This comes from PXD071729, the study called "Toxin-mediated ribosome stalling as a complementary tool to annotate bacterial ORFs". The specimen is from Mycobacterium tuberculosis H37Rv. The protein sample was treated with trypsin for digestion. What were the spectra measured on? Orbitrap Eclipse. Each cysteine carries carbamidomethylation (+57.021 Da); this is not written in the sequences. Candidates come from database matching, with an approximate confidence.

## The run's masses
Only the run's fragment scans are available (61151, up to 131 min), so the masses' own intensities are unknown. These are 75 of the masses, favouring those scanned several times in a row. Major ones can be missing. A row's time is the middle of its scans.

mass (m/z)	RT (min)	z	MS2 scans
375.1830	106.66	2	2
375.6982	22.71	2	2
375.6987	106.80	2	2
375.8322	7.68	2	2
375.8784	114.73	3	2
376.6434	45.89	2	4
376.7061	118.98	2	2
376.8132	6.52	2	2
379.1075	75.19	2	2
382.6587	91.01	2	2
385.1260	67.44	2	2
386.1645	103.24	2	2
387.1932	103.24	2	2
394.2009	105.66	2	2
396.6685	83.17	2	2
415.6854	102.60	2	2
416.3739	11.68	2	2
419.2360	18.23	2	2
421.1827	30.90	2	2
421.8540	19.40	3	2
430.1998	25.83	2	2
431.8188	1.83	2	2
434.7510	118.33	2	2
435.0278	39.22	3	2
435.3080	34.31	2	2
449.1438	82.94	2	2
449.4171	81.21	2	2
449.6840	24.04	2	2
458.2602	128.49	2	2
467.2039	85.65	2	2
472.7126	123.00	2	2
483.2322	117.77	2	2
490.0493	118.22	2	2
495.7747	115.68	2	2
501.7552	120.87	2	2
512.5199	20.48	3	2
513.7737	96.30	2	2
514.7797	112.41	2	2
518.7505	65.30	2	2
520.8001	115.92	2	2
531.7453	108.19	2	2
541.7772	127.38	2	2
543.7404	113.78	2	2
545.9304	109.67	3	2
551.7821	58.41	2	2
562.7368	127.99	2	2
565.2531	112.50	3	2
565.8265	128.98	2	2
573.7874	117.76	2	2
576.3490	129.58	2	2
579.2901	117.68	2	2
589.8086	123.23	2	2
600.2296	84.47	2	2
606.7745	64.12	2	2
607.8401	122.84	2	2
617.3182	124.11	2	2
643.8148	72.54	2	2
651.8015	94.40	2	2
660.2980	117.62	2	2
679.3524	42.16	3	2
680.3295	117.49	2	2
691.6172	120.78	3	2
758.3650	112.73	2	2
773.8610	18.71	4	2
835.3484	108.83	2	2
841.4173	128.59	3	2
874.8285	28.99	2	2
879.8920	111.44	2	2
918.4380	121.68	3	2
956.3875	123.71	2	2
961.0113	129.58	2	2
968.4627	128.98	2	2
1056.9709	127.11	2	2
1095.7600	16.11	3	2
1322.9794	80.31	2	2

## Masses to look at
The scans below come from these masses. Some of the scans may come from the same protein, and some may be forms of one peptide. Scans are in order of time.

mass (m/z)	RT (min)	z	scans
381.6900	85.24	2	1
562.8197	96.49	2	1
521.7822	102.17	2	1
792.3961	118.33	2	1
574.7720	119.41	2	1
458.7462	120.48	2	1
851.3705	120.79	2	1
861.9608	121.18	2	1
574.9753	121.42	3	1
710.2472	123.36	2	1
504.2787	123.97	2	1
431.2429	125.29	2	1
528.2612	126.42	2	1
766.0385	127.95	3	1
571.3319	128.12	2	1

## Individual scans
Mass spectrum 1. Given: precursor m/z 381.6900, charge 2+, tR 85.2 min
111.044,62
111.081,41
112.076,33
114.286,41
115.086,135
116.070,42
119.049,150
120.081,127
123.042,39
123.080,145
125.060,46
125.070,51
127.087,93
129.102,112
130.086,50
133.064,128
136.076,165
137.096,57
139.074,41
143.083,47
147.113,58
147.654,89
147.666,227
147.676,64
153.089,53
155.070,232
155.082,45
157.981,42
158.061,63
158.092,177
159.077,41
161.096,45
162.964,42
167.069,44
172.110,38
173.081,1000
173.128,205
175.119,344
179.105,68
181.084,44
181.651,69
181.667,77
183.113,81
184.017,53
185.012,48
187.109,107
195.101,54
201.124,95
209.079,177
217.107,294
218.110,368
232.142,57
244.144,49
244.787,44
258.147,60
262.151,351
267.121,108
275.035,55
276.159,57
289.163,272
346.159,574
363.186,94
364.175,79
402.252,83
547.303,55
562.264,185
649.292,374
Matched peaks: y1 +R (175.119) | y2 +S (262.151) | y5 +GQD (562.264) | y6 +S (649.292) | b2 +LS (201.124) | b3 +G (258.147) | y1-NH3 (158.092) | y2-H2O (244.144) | b2-H2O (183.113) | a2 (173.128)
First choice: LSGQDSR, 95%
From: Multifunctional 2-oxoglutarate metabolism enzyme (kgd, P9WIS5)

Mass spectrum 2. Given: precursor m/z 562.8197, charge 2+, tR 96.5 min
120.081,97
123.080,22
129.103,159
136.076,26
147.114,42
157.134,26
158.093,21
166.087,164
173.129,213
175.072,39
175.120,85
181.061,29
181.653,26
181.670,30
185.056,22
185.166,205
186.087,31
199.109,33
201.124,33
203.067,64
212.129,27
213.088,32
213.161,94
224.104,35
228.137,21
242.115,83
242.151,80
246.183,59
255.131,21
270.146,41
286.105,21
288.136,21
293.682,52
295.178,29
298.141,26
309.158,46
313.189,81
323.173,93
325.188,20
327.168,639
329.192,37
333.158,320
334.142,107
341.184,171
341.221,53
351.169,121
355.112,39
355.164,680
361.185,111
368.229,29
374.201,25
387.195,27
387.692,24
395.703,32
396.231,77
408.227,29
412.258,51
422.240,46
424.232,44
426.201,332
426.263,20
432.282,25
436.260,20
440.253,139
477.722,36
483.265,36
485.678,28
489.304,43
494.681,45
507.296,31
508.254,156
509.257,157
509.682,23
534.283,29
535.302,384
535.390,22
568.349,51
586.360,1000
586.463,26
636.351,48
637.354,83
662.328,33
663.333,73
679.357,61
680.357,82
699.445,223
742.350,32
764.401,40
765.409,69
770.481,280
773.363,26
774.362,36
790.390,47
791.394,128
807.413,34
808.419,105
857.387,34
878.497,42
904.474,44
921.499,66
Matched peaks: y1 +K (147.114) | y2 +V (246.183) | y4 +SV (432.282) | y5 +G (489.304) | y6 +P (586.360) | y6++ (293.682) | y7 +L (699.445) | y8 +A (770.481) | b4 (355.164) | b5 +A (426.201) | y1-H2O (129.103) | y6-H2O (568.349) | y7-H2O++ (341.221) | b2-H2O (181.061) | a4 (327.168) | int PGS-H2O (224.104) | int GVA (228.137) | int PGS (242.115) | int PGSV (341.184) | int PGSVV (440.253)
First choice: (-17.03)-QSGVALPGSVVK, 99%
From: Transcription elongation factor GreA (greA, P9WMT9)

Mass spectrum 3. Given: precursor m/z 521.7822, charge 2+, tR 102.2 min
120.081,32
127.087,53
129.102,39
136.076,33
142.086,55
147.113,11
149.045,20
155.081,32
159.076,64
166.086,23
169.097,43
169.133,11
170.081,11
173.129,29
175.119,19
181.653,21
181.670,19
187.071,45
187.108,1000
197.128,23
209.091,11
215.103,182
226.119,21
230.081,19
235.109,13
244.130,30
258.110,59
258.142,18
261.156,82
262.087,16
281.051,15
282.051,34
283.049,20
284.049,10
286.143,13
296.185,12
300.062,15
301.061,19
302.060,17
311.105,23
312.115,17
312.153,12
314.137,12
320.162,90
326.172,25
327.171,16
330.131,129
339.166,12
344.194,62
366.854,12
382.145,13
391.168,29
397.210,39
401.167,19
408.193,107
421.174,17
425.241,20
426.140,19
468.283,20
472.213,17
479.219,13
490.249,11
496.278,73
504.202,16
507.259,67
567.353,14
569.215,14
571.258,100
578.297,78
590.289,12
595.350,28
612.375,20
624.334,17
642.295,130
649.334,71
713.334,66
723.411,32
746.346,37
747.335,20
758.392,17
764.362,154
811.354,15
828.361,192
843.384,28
Matched peaks: y1 +F (166.086) | y3 +PG (320.162) | b2 +VP (197.128) | b4 +VE (425.241) | b5 +A (496.278) | b6 +V (595.350) | b7 +Q (723.411) | a2 (169.133) | a5 (468.283) | a6 (567.353) | F immonium (120.081)
First choice: VPVEAVQPGF, 65%
From: Uncharacterized protein (A4S10_01059, A0A066RVX7), if the peptide is right

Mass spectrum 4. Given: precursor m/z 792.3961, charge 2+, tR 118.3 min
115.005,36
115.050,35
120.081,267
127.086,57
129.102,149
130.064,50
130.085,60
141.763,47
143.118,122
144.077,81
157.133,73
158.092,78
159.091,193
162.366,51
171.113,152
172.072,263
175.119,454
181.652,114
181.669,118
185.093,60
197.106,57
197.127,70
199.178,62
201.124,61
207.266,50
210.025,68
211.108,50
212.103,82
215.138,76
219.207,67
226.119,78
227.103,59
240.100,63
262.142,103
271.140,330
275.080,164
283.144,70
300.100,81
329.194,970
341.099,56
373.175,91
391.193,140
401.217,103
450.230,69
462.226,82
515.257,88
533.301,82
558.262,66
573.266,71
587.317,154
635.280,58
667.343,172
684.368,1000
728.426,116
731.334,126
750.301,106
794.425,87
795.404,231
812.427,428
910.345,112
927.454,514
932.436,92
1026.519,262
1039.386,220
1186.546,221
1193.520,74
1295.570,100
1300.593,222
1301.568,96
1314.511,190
Matched peaks: y1 +R (175.119) | y3 +TD (391.193) | y5 +PV (587.317) | y6 +P (684.368) | y7 +Q (812.427) | y8 +D (927.454) | y9 +V (1026.519) | y10 +C (1186.546) | y11 +N (1300.593) | b2 +VA (171.113) | b5 +INC (558.262) | y1-NH3 (158.092) | y6-NH3 (667.343) | y7-H2O (794.425) | y7-NH3 (795.404) | a2 (143.118) | int PV (197.127) | int VT (201.124) | int QP (226.119) | int NC (275.080)
First choice: VAINCVDQPPVTDR, 99%
From: Serine protease Hip1 (hip1, P9WHR3)

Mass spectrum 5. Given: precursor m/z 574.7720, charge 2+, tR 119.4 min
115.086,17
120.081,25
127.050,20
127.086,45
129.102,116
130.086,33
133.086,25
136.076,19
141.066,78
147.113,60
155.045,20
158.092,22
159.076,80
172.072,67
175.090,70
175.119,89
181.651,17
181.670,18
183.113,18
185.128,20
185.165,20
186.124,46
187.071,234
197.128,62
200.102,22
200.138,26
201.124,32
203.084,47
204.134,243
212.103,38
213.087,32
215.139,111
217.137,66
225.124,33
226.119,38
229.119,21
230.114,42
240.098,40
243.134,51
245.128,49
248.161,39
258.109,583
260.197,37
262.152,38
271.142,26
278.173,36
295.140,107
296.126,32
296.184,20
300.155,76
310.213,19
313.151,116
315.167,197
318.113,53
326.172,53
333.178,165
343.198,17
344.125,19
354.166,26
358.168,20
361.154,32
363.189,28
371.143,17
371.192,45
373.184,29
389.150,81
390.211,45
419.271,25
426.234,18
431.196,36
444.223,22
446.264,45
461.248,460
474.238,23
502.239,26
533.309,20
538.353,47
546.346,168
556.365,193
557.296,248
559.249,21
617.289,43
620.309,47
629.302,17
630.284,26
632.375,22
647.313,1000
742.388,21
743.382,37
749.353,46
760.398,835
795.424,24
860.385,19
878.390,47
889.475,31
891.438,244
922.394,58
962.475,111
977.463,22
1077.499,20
Matched peaks: y1 +R (175.119) | y2 +S (262.152) | y3 +Q (390.211) | y4 +A (461.248) | y6 +AD (647.313) | y7 +L (760.398) | y8 +M (891.438) | y9 +A (962.475) | y10 +D (1077.499) | b2 +AD (187.071) | b3 +A (258.109) | b4 +M (389.150) | b5 +L (502.239) | y1-NH3 (158.092) | y2-NH3 (245.128) | y3-NH3 (373.184) | y4-NH3 (444.223) | y5-NH3 (559.249) | y6-H2O (629.302) | y6-NH3 (630.284) | y7-H2O (742.388) | b3-H2O (240.098) | b4-H2O (371.143) | a2 (159.076) | a3 (230.114) | a4 (361.154) | a5 (474.238) | int AM-CO (175.090) | int LA (185.128) | int AQ (200.102) | int AM (203.084) | int LAD (300.155) | int DAM (318.113) | int LADA (371.192) | int DAML (431.196)
First choice: ADAMLADAQSR, 99%
From: Cell wall synthesis protein Wag31 (wag31, P9WMU1)

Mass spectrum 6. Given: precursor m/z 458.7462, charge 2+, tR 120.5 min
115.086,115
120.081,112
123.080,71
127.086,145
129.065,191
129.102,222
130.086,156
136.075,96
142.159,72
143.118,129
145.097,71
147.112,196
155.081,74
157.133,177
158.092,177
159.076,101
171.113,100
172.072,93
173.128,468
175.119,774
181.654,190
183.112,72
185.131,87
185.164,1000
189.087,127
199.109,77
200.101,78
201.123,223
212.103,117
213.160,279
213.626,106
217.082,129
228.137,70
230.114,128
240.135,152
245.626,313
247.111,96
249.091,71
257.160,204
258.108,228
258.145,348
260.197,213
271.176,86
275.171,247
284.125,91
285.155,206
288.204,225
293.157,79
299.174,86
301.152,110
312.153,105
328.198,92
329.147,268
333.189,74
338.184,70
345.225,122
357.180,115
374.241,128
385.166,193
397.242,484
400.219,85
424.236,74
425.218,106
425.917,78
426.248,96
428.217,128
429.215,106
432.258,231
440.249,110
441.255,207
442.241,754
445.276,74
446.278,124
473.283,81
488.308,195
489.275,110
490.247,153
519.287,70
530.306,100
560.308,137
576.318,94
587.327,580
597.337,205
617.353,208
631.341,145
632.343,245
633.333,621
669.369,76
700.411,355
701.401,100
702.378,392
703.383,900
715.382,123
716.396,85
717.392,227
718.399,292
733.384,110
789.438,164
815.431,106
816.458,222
Matched peaks: y1 +R (175.119) | y2 +I (288.204) | y3 +G (345.225) | y4 +Q (473.283) | y5 +G (530.306) | y6 +G (587.327) | y7 +L (700.411) | y8 +D (815.431) | b2 +TD (217.082) | y1-NH3 (158.092) | y2-NH3 (271.176) | y3-NH3 (328.198) | b3-H2O (312.153) | a2 (189.087)
First choice: TDLGGQGIR, 99%
From: Possible electron transfer protein FdxB (fdxB, P71846)
Likely interfering peptide: VLAADAVQK/2 at m/z 457.77, with y1 (147.112) | b2 (213.160) | y2 (275.171) | y3 (374.241) | y4 (445.276) | y5 (560.308) | y6 (631.341) | y7 (702.378)

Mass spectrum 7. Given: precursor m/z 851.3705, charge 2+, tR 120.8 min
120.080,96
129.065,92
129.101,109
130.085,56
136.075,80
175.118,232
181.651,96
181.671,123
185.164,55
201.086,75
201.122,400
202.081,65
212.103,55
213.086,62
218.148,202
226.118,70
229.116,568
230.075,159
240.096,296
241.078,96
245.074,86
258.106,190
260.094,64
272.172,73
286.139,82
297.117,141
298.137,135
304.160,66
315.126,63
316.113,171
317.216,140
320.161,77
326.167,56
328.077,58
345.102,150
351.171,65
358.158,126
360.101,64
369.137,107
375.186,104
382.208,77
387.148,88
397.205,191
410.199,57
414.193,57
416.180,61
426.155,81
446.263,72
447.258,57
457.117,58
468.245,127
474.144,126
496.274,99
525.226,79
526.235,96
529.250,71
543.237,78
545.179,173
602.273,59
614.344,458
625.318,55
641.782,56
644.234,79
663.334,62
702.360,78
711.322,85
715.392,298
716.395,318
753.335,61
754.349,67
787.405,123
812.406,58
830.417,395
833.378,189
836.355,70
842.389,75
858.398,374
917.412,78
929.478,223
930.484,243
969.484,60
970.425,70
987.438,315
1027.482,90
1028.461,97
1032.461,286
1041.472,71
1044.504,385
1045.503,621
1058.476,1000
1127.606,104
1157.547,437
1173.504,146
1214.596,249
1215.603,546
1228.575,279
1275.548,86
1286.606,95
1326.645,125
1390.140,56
Matched peaks: y1 +R (175.118) | y6 (711.322) | y7 +F (858.398) | y8 +E (987.438) | y9 +A (1058.476) | y10 +V (1157.547) | y11 +A (1228.575) | b2 +ND (230.075) | b3 +D (345.102) | b4 +E (474.144) | b5 +A (545.179) | b6 +V (644.234) | y8-NH3 (970.425) | y9-NH3 (1041.472) | b3-NH3 (328.077) | b4-NH3 (457.117) | a2 (202.081) | int DEA (316.113) | int DDE (360.101) | F immonium (120.080) | Y immonium (136.075)
First choice: NDDEAVAEFNATYSR, 99%
From: Probable phosphoglycerate mutase (Phosphoglyceromutase) (Phosphoglycerate phosphomutase) (Rv3837c, P96241)
Likely interfering peptide: VEEQGLDVDTPAEVAK/2 at m/z 850.42, with y2 (218.148) | b2 (229.116) | y3 (317.216) | b3 (358.158) | b5 (543.237) | y6 (614.344) | y7 (715.392) | y8 (830.417) | y9 (929.478) | y10 (1044.504)

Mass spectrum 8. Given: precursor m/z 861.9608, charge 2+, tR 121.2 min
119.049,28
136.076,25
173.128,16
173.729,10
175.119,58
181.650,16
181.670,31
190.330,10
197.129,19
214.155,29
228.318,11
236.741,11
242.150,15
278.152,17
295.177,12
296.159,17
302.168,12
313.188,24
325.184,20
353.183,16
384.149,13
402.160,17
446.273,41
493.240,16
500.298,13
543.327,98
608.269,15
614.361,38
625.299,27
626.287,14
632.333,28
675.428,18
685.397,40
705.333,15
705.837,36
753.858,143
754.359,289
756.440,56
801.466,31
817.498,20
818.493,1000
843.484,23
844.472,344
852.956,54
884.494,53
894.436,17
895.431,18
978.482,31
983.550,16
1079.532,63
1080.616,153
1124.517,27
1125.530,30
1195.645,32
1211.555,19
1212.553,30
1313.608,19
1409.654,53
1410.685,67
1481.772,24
Matched peaks: y1 +R (175.119) | y4 +GTI (446.273) | y5 +P (543.327) | y6 +A (614.361) | y7 +A (685.397) | y8 +A (756.440) | y9 +Q (884.494) | y10 +V (983.550) | y11 +P (1080.616) | y12 +D (1195.645) | y16 (1481.772) | b2 +QL (242.150) | b3 +A (313.188) | b3-H2O (295.177) | b3-NH3 (296.159) | b4-NH3 (353.183) | b7-H2O (625.299) | b7-NH3 (626.287) | a2 (214.155) | precursor-H2O++ (852.956)
First choice: QLAGGTDPVQAAAPGTIR, 99%
From: Nucleoside diphosphate kinase (ndkA, P9WJH7)
Likely interfering peptide: AGSPPTSTEFDADSLAR/2 at m/z 861.40, with y6 (632.333) | y8 (894.436) | y10 (1124.517) | y11 (1211.555) | y13 (1409.654)

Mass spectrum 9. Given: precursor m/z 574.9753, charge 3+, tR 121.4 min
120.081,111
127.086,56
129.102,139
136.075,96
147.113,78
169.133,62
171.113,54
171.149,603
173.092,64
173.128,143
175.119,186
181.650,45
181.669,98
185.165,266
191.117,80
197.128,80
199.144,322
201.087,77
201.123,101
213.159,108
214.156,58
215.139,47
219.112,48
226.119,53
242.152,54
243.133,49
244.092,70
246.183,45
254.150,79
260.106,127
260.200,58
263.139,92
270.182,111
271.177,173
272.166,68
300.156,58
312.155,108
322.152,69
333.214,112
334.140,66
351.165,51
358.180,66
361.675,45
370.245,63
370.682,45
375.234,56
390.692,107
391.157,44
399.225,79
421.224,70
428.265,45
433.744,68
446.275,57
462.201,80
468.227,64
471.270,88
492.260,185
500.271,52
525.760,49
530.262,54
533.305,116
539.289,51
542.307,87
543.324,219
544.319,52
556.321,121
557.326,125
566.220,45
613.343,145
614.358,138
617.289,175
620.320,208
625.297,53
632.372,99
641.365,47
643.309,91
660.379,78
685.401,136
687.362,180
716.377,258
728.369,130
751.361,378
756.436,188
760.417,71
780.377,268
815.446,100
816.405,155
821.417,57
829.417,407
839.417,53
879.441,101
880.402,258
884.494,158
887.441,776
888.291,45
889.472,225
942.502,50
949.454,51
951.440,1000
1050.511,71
The same neutral mass as scan 8, in a different charge state and at about the same time. The peaks in common include scan 8's b2, y1, y4, y5, y6, y7, y8 and y9.
Matched peaks: y1 +R (175.119) | y4 +GTI (446.275) | y5 +P (543.324) | y5++ (272.166) | y6 +A (614.358) | y7 +A (685.401) | y8 +A (756.436) | y9 +Q (884.494) | b2 +QL (242.152) | b7 (643.309) | b9 +PV (839.417) | y2-NH3 (271.177) | y4-H2O (428.265) | y9-H2O++ (433.744) | b7-H2O (625.297) | b9-H2O (821.417) | a2 (214.156)
First choice: QLAGGTDPVQAAAPGTIR, 90%
From: Nucleoside diphosphate kinase (ndkA, P9WJH7)

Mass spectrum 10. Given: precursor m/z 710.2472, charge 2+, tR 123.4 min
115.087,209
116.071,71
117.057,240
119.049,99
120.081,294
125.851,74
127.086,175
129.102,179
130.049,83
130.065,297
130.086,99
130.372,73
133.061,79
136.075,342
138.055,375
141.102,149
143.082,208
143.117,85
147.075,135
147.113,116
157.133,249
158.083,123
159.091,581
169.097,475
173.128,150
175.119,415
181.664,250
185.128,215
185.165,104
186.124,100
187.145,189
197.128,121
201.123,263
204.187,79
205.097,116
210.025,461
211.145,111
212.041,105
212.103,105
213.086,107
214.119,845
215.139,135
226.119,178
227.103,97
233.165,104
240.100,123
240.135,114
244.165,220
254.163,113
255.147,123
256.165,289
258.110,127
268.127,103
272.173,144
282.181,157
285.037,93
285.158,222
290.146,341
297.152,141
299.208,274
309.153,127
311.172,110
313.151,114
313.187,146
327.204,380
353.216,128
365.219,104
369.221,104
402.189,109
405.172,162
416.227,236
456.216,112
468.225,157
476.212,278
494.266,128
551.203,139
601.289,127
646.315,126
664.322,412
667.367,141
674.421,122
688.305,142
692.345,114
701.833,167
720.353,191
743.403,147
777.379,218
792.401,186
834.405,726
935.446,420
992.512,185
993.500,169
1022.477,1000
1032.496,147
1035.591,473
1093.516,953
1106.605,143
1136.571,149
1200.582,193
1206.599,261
Matched peaks: none
First choice: no peptide assigned

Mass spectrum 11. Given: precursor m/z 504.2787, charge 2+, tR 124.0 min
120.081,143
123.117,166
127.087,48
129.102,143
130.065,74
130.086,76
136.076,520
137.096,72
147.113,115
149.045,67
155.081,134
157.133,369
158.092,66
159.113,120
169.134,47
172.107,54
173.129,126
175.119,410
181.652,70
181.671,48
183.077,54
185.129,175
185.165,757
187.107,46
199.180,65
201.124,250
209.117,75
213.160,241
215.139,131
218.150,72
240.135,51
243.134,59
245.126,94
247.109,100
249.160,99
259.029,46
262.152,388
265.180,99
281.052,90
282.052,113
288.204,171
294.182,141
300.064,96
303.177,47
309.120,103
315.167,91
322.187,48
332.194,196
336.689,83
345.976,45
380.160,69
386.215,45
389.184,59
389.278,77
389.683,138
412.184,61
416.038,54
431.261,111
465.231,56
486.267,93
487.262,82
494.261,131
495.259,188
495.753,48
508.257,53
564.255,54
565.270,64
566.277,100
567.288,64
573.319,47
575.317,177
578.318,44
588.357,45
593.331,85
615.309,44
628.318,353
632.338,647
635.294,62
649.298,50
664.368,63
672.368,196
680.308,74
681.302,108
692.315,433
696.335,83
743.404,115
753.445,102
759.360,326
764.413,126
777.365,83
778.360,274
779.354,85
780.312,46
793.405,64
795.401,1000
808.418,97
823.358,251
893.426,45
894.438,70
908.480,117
Matched peaks: y1 +K (147.113) | y2 +A (218.150) | y3 +N (332.194) | y4 +V (431.261) | y6 +GS (575.317) | y7 +G (632.338) | y8 +Y (795.401) | y9 +L (908.480) | b2 +VL (213.160) | y1-H2O (129.102) | y1-NH3 (130.086) | y2-NH3 (201.124) | y3-NH3 (315.167) | y7-NH3 (615.309) | a2 (185.165) | Y immonium (136.076)
First choice: VLYGGSVNAK, 99%
From: Triosephosphate isomerase (tpiA, P9WG43)

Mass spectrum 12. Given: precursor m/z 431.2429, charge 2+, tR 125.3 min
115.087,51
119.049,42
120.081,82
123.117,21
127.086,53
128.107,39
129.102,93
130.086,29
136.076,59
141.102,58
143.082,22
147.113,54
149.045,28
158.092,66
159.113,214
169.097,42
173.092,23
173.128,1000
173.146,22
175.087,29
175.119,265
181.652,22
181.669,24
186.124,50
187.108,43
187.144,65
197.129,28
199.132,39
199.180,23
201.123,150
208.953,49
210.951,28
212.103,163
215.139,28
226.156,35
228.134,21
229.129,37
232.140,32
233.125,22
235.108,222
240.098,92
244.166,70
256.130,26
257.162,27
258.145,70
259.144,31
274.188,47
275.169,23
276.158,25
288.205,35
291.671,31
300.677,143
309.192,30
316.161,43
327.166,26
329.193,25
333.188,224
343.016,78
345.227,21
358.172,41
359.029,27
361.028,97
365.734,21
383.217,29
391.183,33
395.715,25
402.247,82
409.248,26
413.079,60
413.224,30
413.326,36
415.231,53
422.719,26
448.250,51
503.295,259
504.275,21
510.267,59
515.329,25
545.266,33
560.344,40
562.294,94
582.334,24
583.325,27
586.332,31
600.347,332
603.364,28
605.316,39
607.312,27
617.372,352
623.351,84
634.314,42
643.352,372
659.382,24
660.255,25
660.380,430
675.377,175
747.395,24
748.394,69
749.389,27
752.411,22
Matched peaks: y1 +R (175.119) | y4 +TTA (448.250) | y5 +N (562.294) | y6 +L (675.377) | b2 +SV (187.108) | y1-NH3 (158.092) | y2-NH3 (229.129) | y3-H2O (329.193) | y5-NH3 (545.266) | b2-H2O (169.097) | a2 (159.113)
First choice: SVLNTTAR, 90%
From: Conserved protein (Rv2510c, I6Y0X6)

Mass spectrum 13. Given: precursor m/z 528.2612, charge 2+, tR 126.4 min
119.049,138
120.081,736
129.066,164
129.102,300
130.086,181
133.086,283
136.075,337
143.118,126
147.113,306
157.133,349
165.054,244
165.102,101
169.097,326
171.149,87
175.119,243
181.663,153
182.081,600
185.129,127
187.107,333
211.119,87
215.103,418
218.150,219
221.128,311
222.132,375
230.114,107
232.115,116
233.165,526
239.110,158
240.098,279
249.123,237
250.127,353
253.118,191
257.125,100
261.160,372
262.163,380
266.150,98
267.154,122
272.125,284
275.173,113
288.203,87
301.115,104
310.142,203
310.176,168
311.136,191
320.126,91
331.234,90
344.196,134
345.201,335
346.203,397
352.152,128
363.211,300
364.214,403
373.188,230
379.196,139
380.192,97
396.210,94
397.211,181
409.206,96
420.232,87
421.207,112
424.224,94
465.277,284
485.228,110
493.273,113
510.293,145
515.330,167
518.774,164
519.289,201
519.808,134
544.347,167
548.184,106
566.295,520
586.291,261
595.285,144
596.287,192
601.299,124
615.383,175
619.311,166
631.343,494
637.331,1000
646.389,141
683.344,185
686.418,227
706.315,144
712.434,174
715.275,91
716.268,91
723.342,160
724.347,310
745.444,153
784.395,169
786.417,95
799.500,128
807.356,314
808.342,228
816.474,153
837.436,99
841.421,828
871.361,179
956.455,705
Matched peaks: y1 +K (147.113) | y2 +Y (310.176) | y5 +GAQ (566.295) | y6 +A (637.331) | y7 +F (784.395) | y8 +G (841.421) | y9 +D (956.455) | b2 +VD (215.103) | b3 +G (272.125) | y1-H2O (129.102) | y1-NH3 (130.086) | a2 (187.107) | int GAQ (257.125) | int DGF (320.126) | F immonium (120.081) | Y immonium (136.075)
First choice: VDGFAGAQYK, 99%
From: Multifunctional 2-oxoglutarate metabolism enzyme (kgd, P9WIS5)

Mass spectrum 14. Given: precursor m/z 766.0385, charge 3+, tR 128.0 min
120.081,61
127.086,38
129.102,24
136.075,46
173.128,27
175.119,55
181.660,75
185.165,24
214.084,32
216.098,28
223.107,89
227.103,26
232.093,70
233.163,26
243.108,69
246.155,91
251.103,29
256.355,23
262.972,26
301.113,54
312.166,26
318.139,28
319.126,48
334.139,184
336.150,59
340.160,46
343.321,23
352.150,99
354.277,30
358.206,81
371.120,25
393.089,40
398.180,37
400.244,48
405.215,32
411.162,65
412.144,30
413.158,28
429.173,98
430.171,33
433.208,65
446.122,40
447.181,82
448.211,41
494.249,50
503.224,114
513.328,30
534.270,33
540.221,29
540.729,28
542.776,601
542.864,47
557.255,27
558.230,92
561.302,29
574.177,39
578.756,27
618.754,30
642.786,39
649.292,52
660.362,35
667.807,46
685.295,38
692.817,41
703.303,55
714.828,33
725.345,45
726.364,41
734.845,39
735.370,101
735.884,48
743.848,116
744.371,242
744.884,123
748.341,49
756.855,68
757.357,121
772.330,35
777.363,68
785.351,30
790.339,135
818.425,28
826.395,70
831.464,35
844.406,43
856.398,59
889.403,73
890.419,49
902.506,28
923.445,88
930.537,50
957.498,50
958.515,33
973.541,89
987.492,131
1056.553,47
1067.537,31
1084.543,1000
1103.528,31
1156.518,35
Matched peaks: y2 +HS (243.108) | y4 +PY (503.224) | y6 +AE (703.303) | y7 +S (790.339) | y8 +V (889.403) | y10 +TL (1103.528) | y18++ (923.445) | b2 +SY (251.103) | b3 +T (352.150) | y6-H2O (685.295) | y7-H2O (772.330) | b3-H2O (334.139) | b4-H2O (433.208) | a2 (223.107) | Y immonium (136.075)
First choice: SYTVPN(+0.98)GSTVSVTLVSAEPYHS, 90%
From: Transcription elongation factor GreA (greA, P9WMT9)

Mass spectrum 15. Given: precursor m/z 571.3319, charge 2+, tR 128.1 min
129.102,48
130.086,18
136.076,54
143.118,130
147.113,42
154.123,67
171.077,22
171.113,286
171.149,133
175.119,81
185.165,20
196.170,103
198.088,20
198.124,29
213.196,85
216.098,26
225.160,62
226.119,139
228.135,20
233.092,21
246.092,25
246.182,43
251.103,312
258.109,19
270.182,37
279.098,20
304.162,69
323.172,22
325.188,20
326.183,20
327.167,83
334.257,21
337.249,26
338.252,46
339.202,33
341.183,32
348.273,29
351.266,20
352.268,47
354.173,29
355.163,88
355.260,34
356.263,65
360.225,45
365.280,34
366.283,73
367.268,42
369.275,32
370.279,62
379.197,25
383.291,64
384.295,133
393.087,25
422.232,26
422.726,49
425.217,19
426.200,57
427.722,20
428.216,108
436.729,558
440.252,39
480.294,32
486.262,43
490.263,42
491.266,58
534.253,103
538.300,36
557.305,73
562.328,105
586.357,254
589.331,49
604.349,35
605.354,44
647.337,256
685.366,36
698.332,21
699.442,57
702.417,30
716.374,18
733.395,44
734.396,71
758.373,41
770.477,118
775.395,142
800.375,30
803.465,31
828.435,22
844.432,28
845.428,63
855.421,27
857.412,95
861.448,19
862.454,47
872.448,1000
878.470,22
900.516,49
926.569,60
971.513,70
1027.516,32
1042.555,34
Relative to scan 2, this peptide measures about 17.02 Da heavier. Recurring here: scan 2's y1, y2, y6, y7 and y8.
Matched peaks: y1 +K (147.113) | y2 +V (246.182) | y6 (586.357) | y7 +L (699.442) | y8 +A (770.477) | y10 +GV (926.569) | b2 +QS (216.098) | y1-H2O (129.102) | y1-NH3 (130.086) | b2-H2O (198.088) | b4-NH3 (355.163) | b5-H2O (425.217) | b5-NH3 (426.200) | b6-H2O (538.300) | b10-H2O (878.470) | precursor-H2O++ (562.328)
First choice: QSGVALPGSVVK, 90%
From: Transcription elongation factor GreA (greA, P9WMT9)
Likely interfering peptide: DYQELMNVK/2 at m/z 570.27, with b2 (279.098) | y3 (360.225) | y4 (491.266) | y5 (604.349) | y6 (733.395) | y7 (861.448)

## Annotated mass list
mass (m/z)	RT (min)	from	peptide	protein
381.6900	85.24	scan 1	LSGQDSR	kgd
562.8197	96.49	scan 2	(-17.03)-QSGVALPGSVVK	greA
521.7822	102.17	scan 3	VPVEAVQPGF (uncertain)	Uncharacterized protein (A0A066RVX7), if the peptide is right
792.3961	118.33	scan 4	VAINCVDQPPVTDR	hip1
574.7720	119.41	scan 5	ADAMLADAQSR	wag31
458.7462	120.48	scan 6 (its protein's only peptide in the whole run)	TDLGGQGIR	fdxB (rests on one peptide)
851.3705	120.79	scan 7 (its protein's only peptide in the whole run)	NDDEAVAEFNATYSR	Probable phosphoglycerate mutase (Phosphoglyceromutase) (Phosphoglycerate phosphomutase) (P96241) (rests on one peptide)
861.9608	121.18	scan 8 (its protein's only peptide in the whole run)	QLAGGTDPVQAAAPGTIR	ndkA (rests on one peptide)
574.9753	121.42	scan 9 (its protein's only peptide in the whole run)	QLAGGTDPVQAAAPGTIR	ndkA (rests on one peptide)
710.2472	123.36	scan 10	unlabelled	-
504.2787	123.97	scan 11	VLYGGSVNAK	tpiA
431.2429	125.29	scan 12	SVLNTTAR	Conserved protein (I6Y0X6)
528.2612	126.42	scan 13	VDGFAGAQYK	kgd
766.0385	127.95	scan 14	SYTVPN(+0.98)GSTVSVTLVSAEPYHS	greA
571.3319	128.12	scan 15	QSGVALPGSVVK	greA

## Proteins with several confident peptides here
- Scans 1 and 13: 2 peptides of Multifunctional 2-oxoglutarate metabolism enzyme (kgd, P9WIS5). These scans cover residues 423-432 and 902-908 of its 1231 residues.
- Scans 2, 14 and 15: 2 peptides of Transcription elongation factor GreA (greA, P9WMT9). These scans cover residues 82-93 and 143-164 of its 164 residues.